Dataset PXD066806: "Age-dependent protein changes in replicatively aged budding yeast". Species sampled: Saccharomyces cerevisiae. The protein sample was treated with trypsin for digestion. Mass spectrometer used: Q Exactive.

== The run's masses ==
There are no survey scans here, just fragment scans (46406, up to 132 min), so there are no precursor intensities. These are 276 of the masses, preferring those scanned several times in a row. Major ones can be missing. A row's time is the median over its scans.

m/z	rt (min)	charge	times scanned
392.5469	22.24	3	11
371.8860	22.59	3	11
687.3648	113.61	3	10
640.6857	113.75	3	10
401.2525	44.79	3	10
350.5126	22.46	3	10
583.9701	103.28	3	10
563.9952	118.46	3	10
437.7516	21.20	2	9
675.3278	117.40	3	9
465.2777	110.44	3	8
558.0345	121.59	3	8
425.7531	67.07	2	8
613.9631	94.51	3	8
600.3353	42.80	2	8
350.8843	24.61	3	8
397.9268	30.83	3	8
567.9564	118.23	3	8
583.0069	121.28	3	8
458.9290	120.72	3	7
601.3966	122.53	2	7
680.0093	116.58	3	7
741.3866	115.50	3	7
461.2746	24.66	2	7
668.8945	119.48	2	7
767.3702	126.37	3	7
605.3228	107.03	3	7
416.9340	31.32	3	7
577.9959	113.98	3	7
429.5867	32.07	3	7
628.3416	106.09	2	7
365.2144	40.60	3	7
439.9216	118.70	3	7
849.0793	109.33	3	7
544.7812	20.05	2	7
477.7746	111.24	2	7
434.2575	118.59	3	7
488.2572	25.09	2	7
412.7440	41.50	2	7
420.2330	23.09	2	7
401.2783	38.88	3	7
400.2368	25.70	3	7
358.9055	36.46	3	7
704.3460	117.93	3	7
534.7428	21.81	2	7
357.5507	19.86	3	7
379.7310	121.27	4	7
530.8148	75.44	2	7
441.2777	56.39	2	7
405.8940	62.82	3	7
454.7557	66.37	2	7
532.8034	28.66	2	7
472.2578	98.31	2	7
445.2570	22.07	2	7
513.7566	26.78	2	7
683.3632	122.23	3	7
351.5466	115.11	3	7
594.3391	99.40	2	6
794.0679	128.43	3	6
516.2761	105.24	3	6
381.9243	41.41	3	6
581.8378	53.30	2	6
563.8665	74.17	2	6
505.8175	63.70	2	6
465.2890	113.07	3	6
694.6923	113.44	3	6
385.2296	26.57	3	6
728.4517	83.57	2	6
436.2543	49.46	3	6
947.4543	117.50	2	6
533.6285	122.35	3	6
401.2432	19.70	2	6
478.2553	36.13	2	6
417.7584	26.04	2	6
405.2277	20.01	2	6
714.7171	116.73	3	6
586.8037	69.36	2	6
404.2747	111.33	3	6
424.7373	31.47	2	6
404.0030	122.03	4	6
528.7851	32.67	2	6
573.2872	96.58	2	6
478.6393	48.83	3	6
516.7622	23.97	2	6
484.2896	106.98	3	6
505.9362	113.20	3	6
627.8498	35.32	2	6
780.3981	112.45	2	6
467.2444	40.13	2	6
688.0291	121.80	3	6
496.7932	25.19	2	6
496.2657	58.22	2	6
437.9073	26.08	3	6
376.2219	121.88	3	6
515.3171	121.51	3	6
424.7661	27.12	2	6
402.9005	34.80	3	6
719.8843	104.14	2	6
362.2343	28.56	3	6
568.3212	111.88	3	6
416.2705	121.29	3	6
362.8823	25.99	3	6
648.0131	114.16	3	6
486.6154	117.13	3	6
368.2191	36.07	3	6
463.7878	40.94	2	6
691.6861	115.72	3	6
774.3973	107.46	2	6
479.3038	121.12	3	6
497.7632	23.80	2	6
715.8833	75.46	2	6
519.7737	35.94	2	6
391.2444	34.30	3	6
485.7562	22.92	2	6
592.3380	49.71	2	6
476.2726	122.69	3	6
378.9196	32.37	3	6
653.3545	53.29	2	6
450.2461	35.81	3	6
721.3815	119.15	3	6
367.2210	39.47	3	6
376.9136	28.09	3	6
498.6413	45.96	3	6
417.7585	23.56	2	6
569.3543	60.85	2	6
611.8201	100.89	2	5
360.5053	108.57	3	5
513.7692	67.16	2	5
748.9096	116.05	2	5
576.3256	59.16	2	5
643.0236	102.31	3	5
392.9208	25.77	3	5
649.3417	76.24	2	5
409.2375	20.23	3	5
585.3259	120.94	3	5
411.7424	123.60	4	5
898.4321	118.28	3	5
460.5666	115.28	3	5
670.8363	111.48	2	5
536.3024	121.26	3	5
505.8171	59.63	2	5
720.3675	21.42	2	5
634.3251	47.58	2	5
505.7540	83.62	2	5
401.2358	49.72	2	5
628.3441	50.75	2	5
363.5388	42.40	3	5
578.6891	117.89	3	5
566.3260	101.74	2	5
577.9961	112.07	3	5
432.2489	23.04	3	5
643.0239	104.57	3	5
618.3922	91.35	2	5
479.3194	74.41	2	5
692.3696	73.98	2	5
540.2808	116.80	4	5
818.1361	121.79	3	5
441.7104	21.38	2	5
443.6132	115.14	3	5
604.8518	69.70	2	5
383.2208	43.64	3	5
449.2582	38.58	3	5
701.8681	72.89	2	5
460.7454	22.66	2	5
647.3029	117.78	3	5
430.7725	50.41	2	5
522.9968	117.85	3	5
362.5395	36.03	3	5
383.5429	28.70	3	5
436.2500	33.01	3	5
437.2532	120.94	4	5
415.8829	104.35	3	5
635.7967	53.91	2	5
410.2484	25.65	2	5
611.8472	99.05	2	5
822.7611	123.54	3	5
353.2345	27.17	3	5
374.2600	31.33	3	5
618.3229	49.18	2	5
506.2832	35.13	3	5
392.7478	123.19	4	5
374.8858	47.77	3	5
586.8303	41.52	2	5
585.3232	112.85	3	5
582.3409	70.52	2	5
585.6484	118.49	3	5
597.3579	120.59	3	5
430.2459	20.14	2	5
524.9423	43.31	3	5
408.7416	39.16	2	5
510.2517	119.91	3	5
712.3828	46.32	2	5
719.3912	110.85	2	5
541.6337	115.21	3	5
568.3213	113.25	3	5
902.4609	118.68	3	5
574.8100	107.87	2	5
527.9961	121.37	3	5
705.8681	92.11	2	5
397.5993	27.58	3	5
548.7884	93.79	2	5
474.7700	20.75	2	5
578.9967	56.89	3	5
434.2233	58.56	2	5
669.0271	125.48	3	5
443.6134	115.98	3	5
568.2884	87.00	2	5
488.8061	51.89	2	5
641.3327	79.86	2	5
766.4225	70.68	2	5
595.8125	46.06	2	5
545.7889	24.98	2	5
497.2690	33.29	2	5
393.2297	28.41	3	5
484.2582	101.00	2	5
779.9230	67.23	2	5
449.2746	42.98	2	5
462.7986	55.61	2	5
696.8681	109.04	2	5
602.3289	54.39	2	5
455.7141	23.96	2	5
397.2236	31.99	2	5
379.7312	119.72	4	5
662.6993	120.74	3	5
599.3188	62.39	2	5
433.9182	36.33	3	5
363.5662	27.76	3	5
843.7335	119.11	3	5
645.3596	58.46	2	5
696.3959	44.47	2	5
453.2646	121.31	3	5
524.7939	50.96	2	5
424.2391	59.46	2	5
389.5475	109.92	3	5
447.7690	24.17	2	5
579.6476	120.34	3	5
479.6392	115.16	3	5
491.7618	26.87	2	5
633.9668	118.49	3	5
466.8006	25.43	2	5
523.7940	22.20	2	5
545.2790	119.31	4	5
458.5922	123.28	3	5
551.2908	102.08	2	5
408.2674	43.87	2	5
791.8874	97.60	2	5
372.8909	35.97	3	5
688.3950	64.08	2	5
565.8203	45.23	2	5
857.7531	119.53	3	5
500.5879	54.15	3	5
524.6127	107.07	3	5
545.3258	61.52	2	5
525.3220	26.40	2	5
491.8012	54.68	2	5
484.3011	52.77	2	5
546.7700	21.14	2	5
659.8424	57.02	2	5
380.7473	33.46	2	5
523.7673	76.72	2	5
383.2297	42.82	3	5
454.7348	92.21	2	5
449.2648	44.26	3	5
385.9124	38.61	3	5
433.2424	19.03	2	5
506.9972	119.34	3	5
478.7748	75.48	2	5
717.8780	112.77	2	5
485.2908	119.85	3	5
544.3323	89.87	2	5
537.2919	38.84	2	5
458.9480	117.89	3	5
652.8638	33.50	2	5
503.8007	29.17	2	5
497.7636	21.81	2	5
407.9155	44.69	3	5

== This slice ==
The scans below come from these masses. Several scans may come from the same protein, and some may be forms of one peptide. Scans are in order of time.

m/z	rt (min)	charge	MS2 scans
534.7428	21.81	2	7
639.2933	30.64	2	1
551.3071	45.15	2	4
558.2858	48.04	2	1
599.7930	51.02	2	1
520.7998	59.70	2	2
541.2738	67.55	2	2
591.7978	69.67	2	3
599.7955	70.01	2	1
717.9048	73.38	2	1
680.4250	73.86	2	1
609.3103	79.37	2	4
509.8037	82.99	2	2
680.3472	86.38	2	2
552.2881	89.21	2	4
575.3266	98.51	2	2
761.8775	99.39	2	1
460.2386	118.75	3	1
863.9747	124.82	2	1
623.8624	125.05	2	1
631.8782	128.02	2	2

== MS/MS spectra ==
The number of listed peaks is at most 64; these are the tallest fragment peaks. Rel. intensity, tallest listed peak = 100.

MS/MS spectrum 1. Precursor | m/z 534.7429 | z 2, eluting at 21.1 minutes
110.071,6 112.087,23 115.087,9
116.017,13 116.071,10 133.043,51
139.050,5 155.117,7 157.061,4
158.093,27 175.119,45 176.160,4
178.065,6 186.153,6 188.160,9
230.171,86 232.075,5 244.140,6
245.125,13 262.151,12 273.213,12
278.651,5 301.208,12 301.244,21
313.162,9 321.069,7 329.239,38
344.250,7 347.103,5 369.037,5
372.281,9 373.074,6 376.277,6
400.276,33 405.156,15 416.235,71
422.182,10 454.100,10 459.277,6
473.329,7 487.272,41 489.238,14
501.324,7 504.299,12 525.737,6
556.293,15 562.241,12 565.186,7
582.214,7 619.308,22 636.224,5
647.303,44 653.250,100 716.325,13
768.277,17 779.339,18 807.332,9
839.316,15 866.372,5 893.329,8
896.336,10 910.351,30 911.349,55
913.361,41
What each peak is: immonium R-NH3 = 112.087, immonium C(cam) = 133.043, y1-NH3 = 158.093, y1 = 175.119, tag ion = 230.171, int(AC(+57.02)) = 232.075, y2-H2O = 244.140, y2-NH3 = 245.125, y2 = 262.151, a1 = 273.213, b1 = 301.208, int(C(+57.02)C(+57.02)) = 321.069, int(DAC(+57.02)) = 347.103, y3-NH3 = 405.156, b2 = 416.235, y3 = 422.182, a3 = 459.277, b3 = 487.272, precursor-H2O 2+ = 525.737, y4-NH3 = 565.186, y4 = 582.214, a4 = 619.308, y5-NH3 = 636.224, b4 = 647.303, y5 = 653.250, y6 = 768.277, a5 = 779.339, b5 = 807.332
Proposed peptide: (+229.16)-ADAC(+57.02)C(+57.02)SR
Reliability: confident
Close rivals: none
From: Pyruvate decarboxylase isozyme 1 (PDC1, P06169)

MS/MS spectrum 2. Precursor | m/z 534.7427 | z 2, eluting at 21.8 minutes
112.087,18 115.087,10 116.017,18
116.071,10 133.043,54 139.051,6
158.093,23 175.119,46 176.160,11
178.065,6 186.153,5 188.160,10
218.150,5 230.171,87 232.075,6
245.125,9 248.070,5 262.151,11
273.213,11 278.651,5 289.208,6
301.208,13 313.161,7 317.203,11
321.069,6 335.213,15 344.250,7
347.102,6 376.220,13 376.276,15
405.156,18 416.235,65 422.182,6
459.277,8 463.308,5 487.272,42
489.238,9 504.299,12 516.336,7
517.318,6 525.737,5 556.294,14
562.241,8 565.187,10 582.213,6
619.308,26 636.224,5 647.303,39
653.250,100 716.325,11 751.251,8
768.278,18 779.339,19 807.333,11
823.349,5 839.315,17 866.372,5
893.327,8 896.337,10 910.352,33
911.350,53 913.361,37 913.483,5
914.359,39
Same precursor as scan 1. The peaks in common include scan 1's b4, b5, y1, y2, y3, y4, y5 and y6.
What each peak is: immonium R-NH3 = 112.087, immonium C(cam) = 133.043, y1-NH3 = 158.093, y1 = 175.119, tag ion = 230.171, int(AC(+57.02)) = 232.075, y2-NH3 = 245.125, int(C(+57.02)S) = 248.070, y2 = 262.151, a1 = 273.213, b1 = 301.208, int(C(+57.02)C(+57.02)) = 321.069, int(DAC(+57.02)) = 347.102, y3-NH3 = 405.156, b2 = 416.235, y3 = 422.182, a3 = 459.277, b3 = 487.272, precursor-H2O 2+ = 525.737, y4-NH3 = 565.187, y4 = 582.213, a4 = 619.308, y5-NH3 = 636.224, b4 = 647.303, y5 = 653.250, y6-NH3 = 751.251, y6 = 768.278, a5 = 779.339, b5 = 807.333
Proposed peptide: (+229.16)-ADAC(+57.02)C(+57.02)SR
Reliability: confident
Close rivals: none
From: Pyruvate decarboxylase isozyme 1 (PDC1, P06169)

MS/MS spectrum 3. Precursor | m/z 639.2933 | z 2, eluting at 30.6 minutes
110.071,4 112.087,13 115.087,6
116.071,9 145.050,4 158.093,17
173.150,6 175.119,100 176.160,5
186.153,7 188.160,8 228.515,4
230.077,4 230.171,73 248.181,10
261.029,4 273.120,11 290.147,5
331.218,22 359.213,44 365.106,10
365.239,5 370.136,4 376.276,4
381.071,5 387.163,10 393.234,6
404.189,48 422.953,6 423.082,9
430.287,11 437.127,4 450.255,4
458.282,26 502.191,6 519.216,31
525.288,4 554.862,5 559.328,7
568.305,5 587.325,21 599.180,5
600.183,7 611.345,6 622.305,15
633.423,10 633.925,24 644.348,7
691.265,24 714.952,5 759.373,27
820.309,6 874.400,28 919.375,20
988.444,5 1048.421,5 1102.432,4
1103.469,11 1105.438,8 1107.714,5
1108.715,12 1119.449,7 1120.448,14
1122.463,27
What each peak is: immonium R-NH3 = 112.087, y1-NH3 = 158.093, y1 = 175.119, int(DN) = 230.077, tag ion = 230.171, y2-NH3 = 273.120, y2 = 290.147, a1 = 331.218, b1 = 359.213, y3-NH3 = 387.163, y3 = 404.189, a2 = 430.287, b2 = 458.282, y4-NH3 = 502.191, y4 = 519.216, a3 = 559.328, b3 = 587.325, b4 = 644.348, y6 = 691.265, b5 = 759.373, y7 = 820.309, b6 = 874.400, y8 = 919.375, b7 = 988.444, b8 = 1103.469
Proposed peptide: (+229.16)-EVEGDDNDR
Reliability: confident
Close rivals: none
From: Delta(7)-sterol 5(6)-desaturase ERG3 (ERG3, P32353)

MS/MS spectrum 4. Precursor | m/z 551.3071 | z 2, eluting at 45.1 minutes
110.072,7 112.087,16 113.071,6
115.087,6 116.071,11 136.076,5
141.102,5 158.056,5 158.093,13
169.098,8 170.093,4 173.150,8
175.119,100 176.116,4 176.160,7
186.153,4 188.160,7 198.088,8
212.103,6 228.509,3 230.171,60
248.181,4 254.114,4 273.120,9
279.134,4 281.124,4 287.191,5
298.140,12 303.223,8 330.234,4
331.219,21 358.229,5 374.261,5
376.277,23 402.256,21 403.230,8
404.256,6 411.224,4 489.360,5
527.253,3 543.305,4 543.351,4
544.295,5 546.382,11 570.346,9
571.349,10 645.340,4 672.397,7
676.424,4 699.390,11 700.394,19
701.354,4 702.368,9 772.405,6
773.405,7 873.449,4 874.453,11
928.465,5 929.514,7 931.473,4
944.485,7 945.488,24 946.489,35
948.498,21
What each peak is: immonium R-NH3 = 112.087, y1-NH3 = 158.093, y1 = 175.119, tag ion = 230.171, y2-NH3 = 273.120, int(PAE) = 298.140, a1 = 303.223, b1 = 331.219, a2 = 374.261, b2 = 402.256, y3 = 403.230, int(PAEI) = 411.224, b4 = 570.346, b5 = 699.390
Proposed peptide: (+229.16)-TAPAEIDR
Reliability: fairly confident
Close rivals: none
From: Pyruvate decarboxylase isozyme 1 (PDC1, P06169)

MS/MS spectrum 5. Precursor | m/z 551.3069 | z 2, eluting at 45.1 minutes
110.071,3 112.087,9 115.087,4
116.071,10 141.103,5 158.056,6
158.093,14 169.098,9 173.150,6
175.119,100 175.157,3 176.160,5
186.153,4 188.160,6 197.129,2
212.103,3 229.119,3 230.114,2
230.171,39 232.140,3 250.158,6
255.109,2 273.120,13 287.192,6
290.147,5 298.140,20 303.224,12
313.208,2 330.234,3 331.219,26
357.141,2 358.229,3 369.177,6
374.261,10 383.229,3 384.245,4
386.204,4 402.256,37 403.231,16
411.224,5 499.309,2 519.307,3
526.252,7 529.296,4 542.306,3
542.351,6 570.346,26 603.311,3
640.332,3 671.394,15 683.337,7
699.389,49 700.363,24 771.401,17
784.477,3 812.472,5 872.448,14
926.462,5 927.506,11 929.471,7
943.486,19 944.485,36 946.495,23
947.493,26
The same precursor as scan 4 and at about the same time. Recurring here: that scan's b1, b2, b4, b5, y1 and y3.
What each peak is: immonium R-NH3 = 112.087, int(AP-CO) = 141.103, y1-NH3 = 158.093, int(AP) = 169.098, y1 = 175.119, int(ID) = 229.119, tag ion = 230.171, y2-NH3 = 273.120, y2 = 290.147, int(PAE) = 298.140, a1 = 303.224, b1 = 331.219, int(APAE) = 369.177, a2 = 374.261, b2-H2O = 384.245, y7 2+ = 386.204, b2 = 402.256, y3 = 403.231, int(PAEI) = 411.224, b3 = 499.309, int(PAEID) = 526.252, precursor-H2O 2+ = 542.306, a4 = 542.351, b4 = 570.346, y5 = 603.311, a5 = 671.394, y6-NH3 = 683.337, b5 = 699.389, y6 = 700.363, y7 = 771.401, a6 = 784.477, b6 = 812.472, b7 = 927.506
Proposed peptide: (+229.16)-TAPAEIDR
Reliability: confident
Close rivals: none
From: Pyruvate decarboxylase isozyme 1 (PDC1, P06169)

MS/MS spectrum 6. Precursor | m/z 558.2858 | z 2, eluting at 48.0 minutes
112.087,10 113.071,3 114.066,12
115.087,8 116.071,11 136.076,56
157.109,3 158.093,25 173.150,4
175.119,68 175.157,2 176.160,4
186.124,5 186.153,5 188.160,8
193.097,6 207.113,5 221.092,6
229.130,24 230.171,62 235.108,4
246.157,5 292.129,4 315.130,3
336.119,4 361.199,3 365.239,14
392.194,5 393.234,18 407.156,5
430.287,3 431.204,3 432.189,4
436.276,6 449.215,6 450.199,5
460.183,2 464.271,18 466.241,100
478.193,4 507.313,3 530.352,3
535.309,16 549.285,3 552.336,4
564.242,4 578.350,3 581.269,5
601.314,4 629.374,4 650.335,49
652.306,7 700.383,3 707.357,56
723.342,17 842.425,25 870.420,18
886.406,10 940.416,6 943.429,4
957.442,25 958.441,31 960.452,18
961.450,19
What each peak is: immonium R-NH3 = 112.087, immonium Y = 136.076, y1-H2O = 157.109, y1-NH3 = 158.093, y1 = 175.119, int(GY-CO) = 193.097, int(YA-CO) = 207.113, int(GY) = 221.092, y2-NH3 = 229.130, tag ion = 230.171, int(YA) = 235.108, y2 = 246.157, int(GYA) = 292.129, int(AADG) = 315.130, int(DGY) = 336.119, a1 = 365.239, y3-NH3 = 392.194, b1 = 393.234, int(ADGY) = 407.156, a2 = 436.276, y4-NH3 = 449.215, b2 = 464.271, y4 = 466.241, a3 = 507.313, b3 = 535.309, precursor-H2O 2+ = 549.285, y5-NH3 = 564.242, y5 = 581.269, b4 = 650.335, y6 = 652.306, b5 = 707.357, y7 = 723.342, a6 = 842.425, b6 = 870.420
Proposed peptide: (+229.16)-YAADGYAR
Reliability: confident
Close rivals: none
From: Pyruvate decarboxylase isozyme 1 (PDC1, P06169) (or a close relative)

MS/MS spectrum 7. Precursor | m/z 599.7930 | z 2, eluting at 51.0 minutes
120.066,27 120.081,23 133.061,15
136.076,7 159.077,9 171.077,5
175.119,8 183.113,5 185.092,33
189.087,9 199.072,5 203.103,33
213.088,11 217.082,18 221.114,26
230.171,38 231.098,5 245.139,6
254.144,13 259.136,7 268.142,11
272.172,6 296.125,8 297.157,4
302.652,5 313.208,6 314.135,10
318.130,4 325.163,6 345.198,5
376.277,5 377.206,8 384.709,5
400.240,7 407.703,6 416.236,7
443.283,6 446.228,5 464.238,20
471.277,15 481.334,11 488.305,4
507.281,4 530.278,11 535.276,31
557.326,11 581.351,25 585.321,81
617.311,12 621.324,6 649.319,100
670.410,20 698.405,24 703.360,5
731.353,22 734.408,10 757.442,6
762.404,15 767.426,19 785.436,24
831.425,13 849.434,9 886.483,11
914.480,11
What each peak is: y1 = 120.066, y2-H2O = 203.103, y2 = 221.114, tag ion = 230.171, int(SET) = 318.130, b1 = 377.206, b2-CH4SO = 400.240, b2-H2O = 446.228, b2 = 464.238, b3-CH4SO = 471.277, a3 = 507.281, b3 = 535.276, b4-CH4SO = 585.321, a4 = 621.324, b4 = 649.319, b5-CH4SO = 698.405, a5 = 734.408, b5 = 762.404, b6-CH4SO = 785.436, b6-H2O = 831.425, b6 = 849.434, b7-CH4SO = 914.480
Proposed peptide: (+229.16)-M(+15.99)SANISETT
Reliability: confident
Close rivals: none
From: Pyruvate decarboxylase isozyme 1 (PDC1, P06169) (or a close relative)

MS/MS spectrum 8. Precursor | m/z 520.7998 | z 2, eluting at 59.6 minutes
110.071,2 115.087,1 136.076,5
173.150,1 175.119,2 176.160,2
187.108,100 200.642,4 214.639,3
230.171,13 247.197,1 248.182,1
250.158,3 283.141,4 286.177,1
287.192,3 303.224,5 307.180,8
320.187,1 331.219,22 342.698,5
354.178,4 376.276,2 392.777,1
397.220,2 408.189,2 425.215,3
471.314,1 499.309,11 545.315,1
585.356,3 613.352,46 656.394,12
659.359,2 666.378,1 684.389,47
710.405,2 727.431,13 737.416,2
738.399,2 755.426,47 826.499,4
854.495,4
What each peak is: y2 = 187.108, tag ion = 230.171, int(PAN) = 283.141, y3 = 286.177, a1 = 303.224, b1 = 331.219, int(PANA) = 354.178, int(PANAA) = 425.215, a3 = 471.314, b3 = 499.309, a4 = 585.356, b4 = 613.352, a5 = 656.394, b5-H2O = 666.378, b5 = 684.389, a6 = 727.431, b6-H2O = 737.416, b6-NH3 = 738.399, b6 = 755.426, a7 = 826.499, b7 = 854.495
Proposed peptide: (+229.16)-TPANAAVPA
Reliability: confident
Close rivals: none
From: Pyruvate decarboxylase isozyme 1 (PDC1, P06169)

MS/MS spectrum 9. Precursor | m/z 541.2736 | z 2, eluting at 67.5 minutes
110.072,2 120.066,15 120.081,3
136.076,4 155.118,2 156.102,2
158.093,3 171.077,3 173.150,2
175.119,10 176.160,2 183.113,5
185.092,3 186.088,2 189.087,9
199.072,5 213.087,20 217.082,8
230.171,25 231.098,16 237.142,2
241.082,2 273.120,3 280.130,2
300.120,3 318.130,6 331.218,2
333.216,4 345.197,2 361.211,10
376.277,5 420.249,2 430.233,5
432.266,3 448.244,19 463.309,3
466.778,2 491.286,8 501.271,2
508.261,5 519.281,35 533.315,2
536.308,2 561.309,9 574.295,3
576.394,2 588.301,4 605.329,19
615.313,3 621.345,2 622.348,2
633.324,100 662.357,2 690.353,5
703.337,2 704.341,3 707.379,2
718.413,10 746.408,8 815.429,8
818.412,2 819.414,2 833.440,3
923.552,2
What each peak is: y1 = 120.066, int(AN-CO) = 158.093, int(AN) = 186.088, int(SE-CO) = 189.087, int(SE-H2O) = 199.072, int(SE) = 217.082, tag ion = 230.171, y2-H2O = 231.098, int(SAN) = 273.120, y3-H2O = 318.130, a1 = 333.216, b1 = 361.211, a2 = 420.249, b2-H2O = 430.233, b2 = 448.244, a3 = 491.286, b3-H2O = 501.271, b3 = 519.281, a4 = 605.329, b4-H2O = 615.313, b4 = 633.324, a5 = 718.413, b5 = 746.408, b6-H2O = 815.429, b6 = 833.440
Proposed peptide: (+229.16)-MSANISET
Reliability: confident
Close rivals: none
From: Pyruvate decarboxylase isozyme 1 (PDC1, P06169) (or a close relative)

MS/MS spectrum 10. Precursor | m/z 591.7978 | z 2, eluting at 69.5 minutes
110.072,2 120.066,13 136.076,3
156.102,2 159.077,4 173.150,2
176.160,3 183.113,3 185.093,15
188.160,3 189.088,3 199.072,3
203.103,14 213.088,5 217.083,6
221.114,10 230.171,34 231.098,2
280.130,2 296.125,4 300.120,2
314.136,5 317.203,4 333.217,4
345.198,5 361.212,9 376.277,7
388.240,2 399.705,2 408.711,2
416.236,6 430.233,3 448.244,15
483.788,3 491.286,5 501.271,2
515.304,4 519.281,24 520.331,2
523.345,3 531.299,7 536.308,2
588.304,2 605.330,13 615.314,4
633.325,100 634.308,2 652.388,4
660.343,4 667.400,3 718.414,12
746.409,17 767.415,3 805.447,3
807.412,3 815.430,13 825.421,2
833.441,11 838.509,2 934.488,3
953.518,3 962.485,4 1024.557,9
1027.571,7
Compared with scan 7, the neutral mass is about 15.99 Da lighter. Recurring here: that scan's y1 and y2. Moved by the same mass: scan 7's b1 to 361.212, b2 to 448.244, b3 to 519.281, b4 to 633.325, b5 to 746.409.
What each peak is: y1 = 120.066, int(SA) = 159.077, int(SE-CO) = 189.088, int(SE-H2O) = 199.072, y2-H2O = 203.103, int(ET-H2O) = 213.088, int(SE) = 217.083, y2 = 221.114, tag ion = 230.171, int(ET) = 231.098, a1 = 333.217, b1 = 361.212, b2-H2O = 430.233, b2 = 448.244, a3 = 491.286, b3-H2O = 501.271, b3 = 519.281, a4 = 605.330, b4-H2O = 615.314, b4 = 633.325, a5 = 718.414, b5 = 746.409, a6 = 805.447, b6-H2O = 815.430, b6 = 833.441, a7 = 934.488, b7 = 962.485
Proposed peptide: (+229.16)-MSANISETT
Reliability: confident
Close rivals: none
From: Pyruvate decarboxylase isozyme 1 (PDC1, P06169) (or a close relative)

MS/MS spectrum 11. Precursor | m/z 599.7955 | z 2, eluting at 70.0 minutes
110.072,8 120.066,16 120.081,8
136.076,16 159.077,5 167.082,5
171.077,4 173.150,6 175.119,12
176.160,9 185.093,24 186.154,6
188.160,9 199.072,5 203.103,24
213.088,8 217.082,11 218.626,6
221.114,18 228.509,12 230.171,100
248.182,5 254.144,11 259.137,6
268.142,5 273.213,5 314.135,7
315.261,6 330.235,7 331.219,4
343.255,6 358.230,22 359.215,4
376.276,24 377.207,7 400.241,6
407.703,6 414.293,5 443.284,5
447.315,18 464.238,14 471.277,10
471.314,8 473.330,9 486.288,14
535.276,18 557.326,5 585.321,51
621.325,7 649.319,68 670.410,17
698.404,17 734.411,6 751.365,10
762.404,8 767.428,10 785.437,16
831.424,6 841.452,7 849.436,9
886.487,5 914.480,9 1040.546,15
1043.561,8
Same precursor as scan 7, but 19 min later. The peaks in common include scan 7's b1, b2, b3, b4, b5, b6, y1 and y2.
What each peak is: y1 = 120.066, y2-H2O = 203.103, y2 = 221.114, tag ion = 230.171, b1 = 377.207, b2-CH4SO = 400.241, b2 = 464.238, b3-CH4SO = 471.277, b3 = 535.276, b4-CH4SO = 585.321, a4 = 621.325, b4 = 649.319, b5-CH4SO = 698.404, a5 = 734.411, b5 = 762.404, b6-CH4SO = 785.437, b6-H2O = 831.424, b6 = 849.436, b7-CH4SO = 914.480
Proposed peptide: (+229.16)-M(+15.99)SANISETT
Reliability: confident
Close rivals: none
From: Pyruvate decarboxylase isozyme 1 (PDC1, P06169) (or a close relative)

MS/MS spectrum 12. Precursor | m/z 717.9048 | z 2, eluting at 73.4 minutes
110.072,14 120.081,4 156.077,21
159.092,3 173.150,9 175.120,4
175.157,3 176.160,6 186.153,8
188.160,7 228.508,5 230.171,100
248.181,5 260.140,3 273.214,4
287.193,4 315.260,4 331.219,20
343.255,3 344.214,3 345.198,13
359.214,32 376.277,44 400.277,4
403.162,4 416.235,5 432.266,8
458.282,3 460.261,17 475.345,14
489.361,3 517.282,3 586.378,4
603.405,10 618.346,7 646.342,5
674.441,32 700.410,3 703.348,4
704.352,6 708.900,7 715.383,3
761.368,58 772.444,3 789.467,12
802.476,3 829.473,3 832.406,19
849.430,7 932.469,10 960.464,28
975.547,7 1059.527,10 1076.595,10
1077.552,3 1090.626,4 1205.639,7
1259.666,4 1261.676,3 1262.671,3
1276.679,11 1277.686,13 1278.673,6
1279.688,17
What each peak is: immonium W = 159.092, tag ion = 230.171, a1 = 331.219, b1 = 359.214, y1 = 376.277, int(TWD) = 403.162, a2 = 432.266, b2 = 460.261, y2 = 475.345, y3-NH3 = 586.378, y3 = 603.405, a3 = 618.346, b3 = 646.342, y4 = 674.441, precursor-H2O 2+ = 708.900, b4 = 761.368, y5-NH3 = 772.444, y5 = 789.467, b5 = 832.406, a6 = 932.469, b6 = 960.464, y6 = 975.547, b7 = 1059.527, y7 = 1076.595
Proposed peptide: (+229.16)-ETWDAQVK(+229.16)
Reliability: confident
Close rivals: none
From: Delta(7)-sterol 5(6)-desaturase ERG3 (ERG3, P32353)

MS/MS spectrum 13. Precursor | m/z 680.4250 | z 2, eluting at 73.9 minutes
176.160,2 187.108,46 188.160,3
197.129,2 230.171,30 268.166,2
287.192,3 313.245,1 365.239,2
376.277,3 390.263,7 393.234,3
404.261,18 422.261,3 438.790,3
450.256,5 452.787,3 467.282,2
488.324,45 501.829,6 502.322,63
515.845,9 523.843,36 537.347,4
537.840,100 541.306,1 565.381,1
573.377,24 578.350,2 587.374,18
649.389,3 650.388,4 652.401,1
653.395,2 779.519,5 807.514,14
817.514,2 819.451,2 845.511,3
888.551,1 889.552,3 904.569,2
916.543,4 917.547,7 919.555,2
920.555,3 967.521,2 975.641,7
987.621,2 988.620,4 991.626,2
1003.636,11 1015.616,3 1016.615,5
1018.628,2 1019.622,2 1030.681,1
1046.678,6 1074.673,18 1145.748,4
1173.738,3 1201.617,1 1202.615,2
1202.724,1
What each peak is: y2 = 187.108, int(PV) = 197.129, tag ion = 230.171, y3-H2O = 268.166, b1 = 287.192, a2 = 422.261, b2 = 450.256, b4 2+ = 452.787, b5 2+ = 502.322, b6 2+ = 537.840, b7 2+ = 587.374, a3 = 779.519, b3 = 807.514, b4 = 904.569, a5 = 975.641, b5 = 1003.636, a6 = 1046.678, b6 = 1074.673, a7 = 1145.748, b7 = 1173.738
Proposed peptide: (+229.16)-GYK(+229.16)PVAVPA
Reliability: confident
Close rivals: none
From: Pyruvate decarboxylase isozyme 1 (PDC1, P06169)

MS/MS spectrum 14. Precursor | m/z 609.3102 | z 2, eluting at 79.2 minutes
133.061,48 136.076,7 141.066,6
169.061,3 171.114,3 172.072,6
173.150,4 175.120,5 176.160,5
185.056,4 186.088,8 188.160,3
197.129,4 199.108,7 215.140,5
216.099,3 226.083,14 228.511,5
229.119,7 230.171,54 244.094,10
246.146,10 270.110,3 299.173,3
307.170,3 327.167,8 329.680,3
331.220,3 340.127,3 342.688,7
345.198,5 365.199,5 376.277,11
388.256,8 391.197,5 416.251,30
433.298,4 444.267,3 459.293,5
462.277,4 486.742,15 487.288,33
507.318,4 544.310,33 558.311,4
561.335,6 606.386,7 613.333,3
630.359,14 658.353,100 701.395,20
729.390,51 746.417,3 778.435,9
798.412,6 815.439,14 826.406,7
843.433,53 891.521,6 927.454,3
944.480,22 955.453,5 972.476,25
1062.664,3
What each peak is: y1 = 133.061, int(GN) = 172.072, int(NA) = 186.088, int(NE-CO) = 216.099, int(NE-H2O) = 226.083, y2-NH3 = 229.119, tag ion = 230.171, int(NE) = 244.094, y2 = 246.146, a1 = 388.256, b1 = 416.251, a2 = 459.293, b2 = 487.288, b3 = 544.310, a4 = 630.359, b4 = 658.353, a5 = 701.395, b5 = 729.390, a6 = 815.439, b6-NH3 = 826.406, b6 = 843.433, a7 = 944.480, b7-NH3 = 955.453, b7 = 972.476
Proposed peptide: (+229.16)-WAGNANELN
Reliability: confident
Close rivals: none
From: Pyruvate decarboxylase isozyme 1 (PDC1, P06169) (or a close relative)

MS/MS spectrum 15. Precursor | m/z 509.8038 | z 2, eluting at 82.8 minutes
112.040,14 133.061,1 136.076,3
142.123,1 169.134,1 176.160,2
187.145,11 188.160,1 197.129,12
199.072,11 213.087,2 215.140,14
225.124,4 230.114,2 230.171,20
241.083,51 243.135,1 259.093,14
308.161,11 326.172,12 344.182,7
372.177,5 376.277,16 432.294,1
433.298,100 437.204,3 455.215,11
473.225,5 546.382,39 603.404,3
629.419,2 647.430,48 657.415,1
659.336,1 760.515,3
What each peak is: int(IT-CO) = 187.145, int(IT-H2O) = 197.129, int(IT) = 215.140, int(EI-H2O) = 225.124, tag ion = 230.171, b2-H2O = 241.083, int(EI) = 243.135, b2 = 259.093, a3 = 344.182, b3 = 372.177, y1 = 376.277, y2 = 433.298, b4-H2O = 455.215, b4 = 473.225, y3 = 546.382, y4-H2O = 629.419, y4 = 647.430, y5 = 760.515
Proposed peptide: (+42.01)-SEITLGK(+229.16)
Reliability: confident
Close rivals: none
From: Pyruvate decarboxylase isozyme 1 (PDC1, P06169) (or a close relative)

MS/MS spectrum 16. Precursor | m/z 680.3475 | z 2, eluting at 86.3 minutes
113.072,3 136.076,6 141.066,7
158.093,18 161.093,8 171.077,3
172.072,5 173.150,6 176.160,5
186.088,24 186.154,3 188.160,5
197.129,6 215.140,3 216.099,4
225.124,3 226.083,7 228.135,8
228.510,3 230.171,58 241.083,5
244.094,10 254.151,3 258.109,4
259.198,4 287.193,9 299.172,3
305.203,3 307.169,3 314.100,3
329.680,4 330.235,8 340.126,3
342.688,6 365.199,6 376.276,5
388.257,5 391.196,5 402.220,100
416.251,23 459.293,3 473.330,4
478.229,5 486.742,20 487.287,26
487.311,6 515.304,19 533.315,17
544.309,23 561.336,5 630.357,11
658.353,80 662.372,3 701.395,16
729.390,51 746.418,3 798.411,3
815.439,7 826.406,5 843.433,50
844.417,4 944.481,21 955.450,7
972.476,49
Compared with scan 14, the neutral mass is about 142.07 Da heavier. The peaks in common include that scan's b1, b2, b3, b4, b5, b6 and b7.
What each peak is: y2 = 161.093, tag ion = 230.171, y3-NH3 = 258.109, int(LNA) = 299.172, a1 = 388.257, b1 = 416.251, a2 = 459.293, b2 = 487.287, b3 = 544.309, a4 = 630.357, b4 = 658.353, a5 = 701.395, b5 = 729.390, a6 = 815.439, b6-NH3 = 826.406, b6 = 843.433, a7 = 944.481, b7-NH3 = 955.450, b7 = 972.476
Proposed peptide: (+229.16)-WAGNANELNAA
Reliability: confident
Close rivals: none
From: Pyruvate decarboxylase isozyme 1 (PDC1, P06169) (or a close relative)

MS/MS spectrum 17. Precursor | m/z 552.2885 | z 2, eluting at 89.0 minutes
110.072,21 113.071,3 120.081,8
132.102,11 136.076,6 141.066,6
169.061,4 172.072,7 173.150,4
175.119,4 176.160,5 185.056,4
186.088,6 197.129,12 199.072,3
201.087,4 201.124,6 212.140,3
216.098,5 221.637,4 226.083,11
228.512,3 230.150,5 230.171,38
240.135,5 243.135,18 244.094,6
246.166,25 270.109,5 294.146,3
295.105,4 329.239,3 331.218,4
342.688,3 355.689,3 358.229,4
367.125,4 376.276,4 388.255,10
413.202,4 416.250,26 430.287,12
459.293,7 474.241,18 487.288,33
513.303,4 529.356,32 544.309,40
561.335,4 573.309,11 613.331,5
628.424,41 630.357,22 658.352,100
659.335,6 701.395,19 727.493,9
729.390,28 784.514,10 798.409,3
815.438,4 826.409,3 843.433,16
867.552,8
Compared with scan 14, this peptide measures about 114.04 Da lighter. Recurring here: scan 14's b1, b2, b3, b4, b5 and b6. Moved by the same mass: that scan's y2 to 132.102 (y1 here).
What each peak is: y1 = 132.102, tag ion = 230.171, y2-H2O = 243.135, a1 = 388.255, b1 = 416.250, a2 = 459.293, b2 = 487.288, b3 = 544.309, a4 = 630.357, b4 = 658.352, a5 = 701.395, b5 = 729.390, a6 = 815.438, b6-NH3 = 826.409, b6 = 843.433
Proposed peptide: (+229.16)-WAGNANEL
Reliability: confident
Close rivals: none
From: Pyruvate decarboxylase isozyme 1 (PDC1, P06169) (or a close relative)

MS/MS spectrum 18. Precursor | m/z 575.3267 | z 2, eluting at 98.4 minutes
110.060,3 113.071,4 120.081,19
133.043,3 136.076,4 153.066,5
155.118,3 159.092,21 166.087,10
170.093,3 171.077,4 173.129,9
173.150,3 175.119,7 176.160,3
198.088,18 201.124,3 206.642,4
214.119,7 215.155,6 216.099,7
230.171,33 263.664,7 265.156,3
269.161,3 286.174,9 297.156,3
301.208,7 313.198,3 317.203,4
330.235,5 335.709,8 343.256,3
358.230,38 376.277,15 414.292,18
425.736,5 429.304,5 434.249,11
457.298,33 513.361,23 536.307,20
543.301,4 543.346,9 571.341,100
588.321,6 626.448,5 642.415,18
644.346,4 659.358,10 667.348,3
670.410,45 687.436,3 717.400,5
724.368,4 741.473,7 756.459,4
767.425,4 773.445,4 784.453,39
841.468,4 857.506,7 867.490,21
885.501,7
What each peak is: immonium F = 120.081, y1 = 166.087, int(TV-CO) = 173.129, int(NT-H2O) = 198.088, int(TV) = 201.124, int(VN) = 214.119, int(NT) = 216.099, tag ion = 230.171, y2 = 265.156, a1 = 330.235, b1 = 358.230, a2 = 429.304, b2 = 457.298, a3 = 543.346, b3 = 571.341, a4 = 642.415, b4 = 670.410, a5 = 756.459, b5-NH3 = 767.425, b5 = 784.453, a6 = 857.506, b6-H2O = 867.490, b6 = 885.501
Proposed peptide: (+229.16)-QVNVNTVF
Reliability: confident
Close rivals: none
From: Pyruvate decarboxylase isozyme 1 (PDC1, P06169)

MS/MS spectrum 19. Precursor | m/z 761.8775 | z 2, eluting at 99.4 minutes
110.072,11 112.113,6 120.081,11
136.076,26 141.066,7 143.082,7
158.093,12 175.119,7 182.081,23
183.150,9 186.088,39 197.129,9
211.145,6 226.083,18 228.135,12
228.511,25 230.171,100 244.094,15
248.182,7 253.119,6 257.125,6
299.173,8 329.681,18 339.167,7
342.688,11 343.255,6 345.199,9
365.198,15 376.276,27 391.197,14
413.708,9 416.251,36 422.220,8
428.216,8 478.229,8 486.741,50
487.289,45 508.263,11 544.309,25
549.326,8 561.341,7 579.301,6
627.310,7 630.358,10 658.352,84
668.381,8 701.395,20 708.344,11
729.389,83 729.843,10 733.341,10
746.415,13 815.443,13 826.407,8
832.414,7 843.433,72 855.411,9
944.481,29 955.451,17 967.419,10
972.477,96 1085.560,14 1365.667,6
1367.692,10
Relative to scan 16, this peptide measures about 163.06 Da heavier. The peaks in common include that scan's b1, b2, b3, b4, b5, b6 and b7.
What each peak is: immonium Y = 136.076, int(AA) = 143.082, int(NA-CO) = 158.093, y1 = 182.081, int(NA) = 186.088, int(NE-H2O) = 226.083, int(LN) = 228.135, tag ion = 230.171, int(NE) = 244.094, y2 = 253.119, int(NAA) = 257.125, int(LNA) = 299.173, b1 = 416.251, int(ANEL) = 428.216, b2 = 487.289, b3 = 544.309, a4 = 630.358, b4 = 658.352, a5 = 701.395, b5 = 729.389, a6 = 815.443, b6-NH3 = 826.407, b6 = 843.433, a7 = 944.481, b7-NH3 = 955.451, b7 = 972.477, b8 = 1085.560
Proposed peptide: (+229.16)-WAGNANELNAAY
Reliability: confident
Close rivals: none
From: Pyruvate decarboxylase isozyme 1 (PDC1, P06169) (or a close relative)

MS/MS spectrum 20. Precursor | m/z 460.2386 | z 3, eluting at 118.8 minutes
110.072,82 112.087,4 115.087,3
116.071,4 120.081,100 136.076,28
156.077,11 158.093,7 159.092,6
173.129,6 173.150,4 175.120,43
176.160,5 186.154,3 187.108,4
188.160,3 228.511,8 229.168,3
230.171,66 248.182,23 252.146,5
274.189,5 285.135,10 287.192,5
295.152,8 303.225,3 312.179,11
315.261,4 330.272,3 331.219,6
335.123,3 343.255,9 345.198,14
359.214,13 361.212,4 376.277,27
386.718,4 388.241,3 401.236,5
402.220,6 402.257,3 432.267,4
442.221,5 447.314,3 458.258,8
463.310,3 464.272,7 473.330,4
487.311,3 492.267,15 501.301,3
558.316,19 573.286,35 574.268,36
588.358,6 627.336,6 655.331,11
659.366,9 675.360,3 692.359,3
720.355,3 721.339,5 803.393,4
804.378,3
What each peak is: immonium H = 110.072, immonium R-NH3 = 112.087, immonium F = 120.081, y1-NH3 = 158.093, y1 = 175.120, tag ion = 230.171, int(FH) = 285.135, b1 = 287.192, y2-NH3 = 295.152, y2 = 312.179, b2 = 401.236, y3-NH3 = 442.221, b3 = 458.258, y4 = 558.316, b4 = 573.286, y5 = 659.366, a5 = 692.359, b5 = 720.355, b6-H2O = 803.393, b6-NH3 = 804.378
Proposed peptide: (+229.16)-GNGDFTVFHR
Reliability: confident
Close rivals: none
From: Pyruvate decarboxylase isozyme 1 (PDC1, P06169) (or a close relative)

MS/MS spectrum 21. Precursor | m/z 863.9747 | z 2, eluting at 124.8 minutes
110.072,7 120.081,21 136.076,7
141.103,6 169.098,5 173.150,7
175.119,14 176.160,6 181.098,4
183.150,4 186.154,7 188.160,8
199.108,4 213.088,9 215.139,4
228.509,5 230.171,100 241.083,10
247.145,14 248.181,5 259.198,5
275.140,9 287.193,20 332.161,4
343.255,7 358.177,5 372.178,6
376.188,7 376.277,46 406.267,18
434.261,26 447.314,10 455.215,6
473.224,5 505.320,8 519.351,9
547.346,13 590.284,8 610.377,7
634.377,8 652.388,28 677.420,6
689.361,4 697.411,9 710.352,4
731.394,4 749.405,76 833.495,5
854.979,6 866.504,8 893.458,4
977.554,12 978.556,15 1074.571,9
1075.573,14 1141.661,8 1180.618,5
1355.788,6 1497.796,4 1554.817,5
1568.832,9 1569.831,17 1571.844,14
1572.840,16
Relative to scan 15, the neutral mass is about 708.34 Da heavier. Shared peaks include scan 15's b3 and b4. Shifted by that mass: scan 15's y2 to 1141.661 (y7 here), y4 to 1355.788 (y9 here).
What each peak is: immonium F = 120.081, immonium Y = 136.076, y1 = 175.119, tag ion = 230.171, b2-H2O = 241.083, b3 = 372.178, b4-H2O = 455.215, b4 = 473.224, y5-NH3 = 710.352, precursor-H2O 2+ = 854.979, y7 = 1141.661, y9 = 1355.788
Proposed peptide: (+42.01)-SEITLGK(+229.16)YLFER
Reliability: leaning
Close rivals: none
From: Pyruvate decarboxylase isozyme 1 (PDC1, P06169) (or a close relative), if the peptide is right

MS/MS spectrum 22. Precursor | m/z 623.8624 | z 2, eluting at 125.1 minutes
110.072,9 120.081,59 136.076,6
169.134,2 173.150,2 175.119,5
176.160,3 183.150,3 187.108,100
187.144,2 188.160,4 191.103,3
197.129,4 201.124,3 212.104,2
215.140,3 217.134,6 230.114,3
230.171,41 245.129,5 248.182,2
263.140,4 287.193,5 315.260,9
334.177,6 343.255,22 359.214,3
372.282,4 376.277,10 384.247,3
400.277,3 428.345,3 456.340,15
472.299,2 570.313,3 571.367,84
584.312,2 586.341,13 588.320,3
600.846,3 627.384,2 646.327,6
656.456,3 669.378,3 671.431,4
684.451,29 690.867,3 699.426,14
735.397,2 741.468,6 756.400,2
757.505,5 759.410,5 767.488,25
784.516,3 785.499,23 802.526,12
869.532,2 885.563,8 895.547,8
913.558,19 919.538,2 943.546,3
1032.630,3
What each peak is: immonium F = 120.081, y2 = 187.108, int(LT-CO) = 187.144, int(LT-H2O) = 197.129, int(TQ-H2O) = 212.104, int(LT) = 215.140, int(FP-CO) = 217.134, int(TQ) = 230.114, tag ion = 230.171, int(FP) = 245.129, a1 = 315.260, y3 = 334.177, b1 = 343.255, a2 = 428.345, b2 = 456.340, b3 = 571.367, a4 = 656.456, b4 = 684.451, a5 = 757.505, b5-H2O = 767.488, b5 = 785.499, a6 = 885.563, b6-H2O = 895.547, b6 = 913.558
Proposed peptide: (+229.16)-LIDLTQFPA
Reliability: confident
Close rivals: none
From: Pyruvate decarboxylase isozyme 1 (PDC1, P06169) (or a close relative)

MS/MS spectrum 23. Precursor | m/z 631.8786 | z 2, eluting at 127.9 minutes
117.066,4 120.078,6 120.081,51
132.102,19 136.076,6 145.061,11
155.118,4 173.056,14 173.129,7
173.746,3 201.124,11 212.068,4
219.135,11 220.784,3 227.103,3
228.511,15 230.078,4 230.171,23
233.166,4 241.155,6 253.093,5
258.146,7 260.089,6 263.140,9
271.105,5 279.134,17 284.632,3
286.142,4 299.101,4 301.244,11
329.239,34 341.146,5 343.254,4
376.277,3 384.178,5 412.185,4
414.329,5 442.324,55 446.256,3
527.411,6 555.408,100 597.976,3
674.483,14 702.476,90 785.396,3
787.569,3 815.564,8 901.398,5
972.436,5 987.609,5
What each peak is: int(GS-CO) = 117.066, immonium F = 120.081, y1 = 132.102, int(GS) = 145.061, int(GD) = 173.056, y2-H2O = 201.124, y2 = 219.135, int(GDG) = 230.078, tag ion = 230.171, y3-H2O = 258.146, int(DGS) = 260.089, int(IGD) = 286.142, a1 = 301.244, b1 = 329.239, a2 = 414.329, b2 = 442.324, a3 = 527.411, b3 = 555.408, a4 = 674.483, b4 = 702.476, a5 = 787.569, b5 = 815.564, b7 = 987.609
Proposed peptide: (+229.16)-VILFIGDGSL
Reliability: confident
Close rivals: none
From: Pyruvate decarboxylase isozyme 1 (PDC1, P06169) (or a close relative)

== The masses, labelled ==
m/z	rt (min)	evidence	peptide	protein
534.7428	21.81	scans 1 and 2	(+229.16)-ADAC(+57.02)C(+57.02)SR	PDC1
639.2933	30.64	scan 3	(+229.16)-EVEGDDNDR	ERG3
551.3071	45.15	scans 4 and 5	(+229.16)-TAPAEIDR	PDC1
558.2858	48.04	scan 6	(+229.16)-YAADGYAR	PDC1 (or a close relative)
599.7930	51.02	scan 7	(+229.16)-M(+15.99)SANISETT	PDC1 (or a close relative)
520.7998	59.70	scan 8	(+229.16)-TPANAAVPA	PDC1
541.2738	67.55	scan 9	(+229.16)-MSANISET	PDC1 (or a close relative)
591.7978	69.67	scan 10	(+229.16)-MSANISETT	PDC1 (or a close relative)
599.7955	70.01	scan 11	(+229.16)-M(+15.99)SANISETT	PDC1 (or a close relative)
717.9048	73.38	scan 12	(+229.16)-ETWDAQVK(+229.16)	ERG3
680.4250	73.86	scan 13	(+229.16)-GYK(+229.16)PVAVPA	PDC1
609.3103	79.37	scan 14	(+229.16)-WAGNANELN	PDC1 (or a close relative)
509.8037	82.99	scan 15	(+42.01)-SEITLGK(+229.16)	PDC1 (or a close relative)
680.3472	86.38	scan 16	(+229.16)-WAGNANELNAA	PDC1 (or a close relative)
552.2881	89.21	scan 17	(+229.16)-WAGNANEL	PDC1 (or a close relative)
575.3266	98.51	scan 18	(+229.16)-QVNVNTVF	PDC1
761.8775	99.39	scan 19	(+229.16)-WAGNANELNAAY	PDC1 (or a close relative)
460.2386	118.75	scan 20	(+229.16)-GNGDFTVFHR	PDC1 (or a close relative)
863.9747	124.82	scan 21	(+42.01)-SEITLGK(+229.16)YLFER (uncertain)	PDC1 (or a close relative), if the peptide is right
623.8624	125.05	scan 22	(+229.16)-LIDLTQFPA	PDC1 (or a close relative)
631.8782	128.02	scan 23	(+229.16)-VILFIGDGSL	PDC1 (or a close relative)

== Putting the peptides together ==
- Scans 1, 2, 4, 5, 6, 7, 8, 9, 10, 11, 13, 14, 15, 16, 17, 18, 19, 20, 22 and 23: 16 peptides of Pyruvate decarboxylase isozyme 1 (PDC1, P06169). These scans cover residues 2-8, 16-23, 45-63, 118-136, 144-151, 218-224, 234-242, 343-351, 353-361 and 438-447 of its 563 residues. 11 of the peptides could also come from a close relative. Scan 21 may belong here too.
- Scans 3 and 12: 2 peptides of Delta(7)-sterol 5(6)-desaturase ERG3 (ERG3, P32353). These scans cover residues 330-337 and 345-353 of its 365 residues.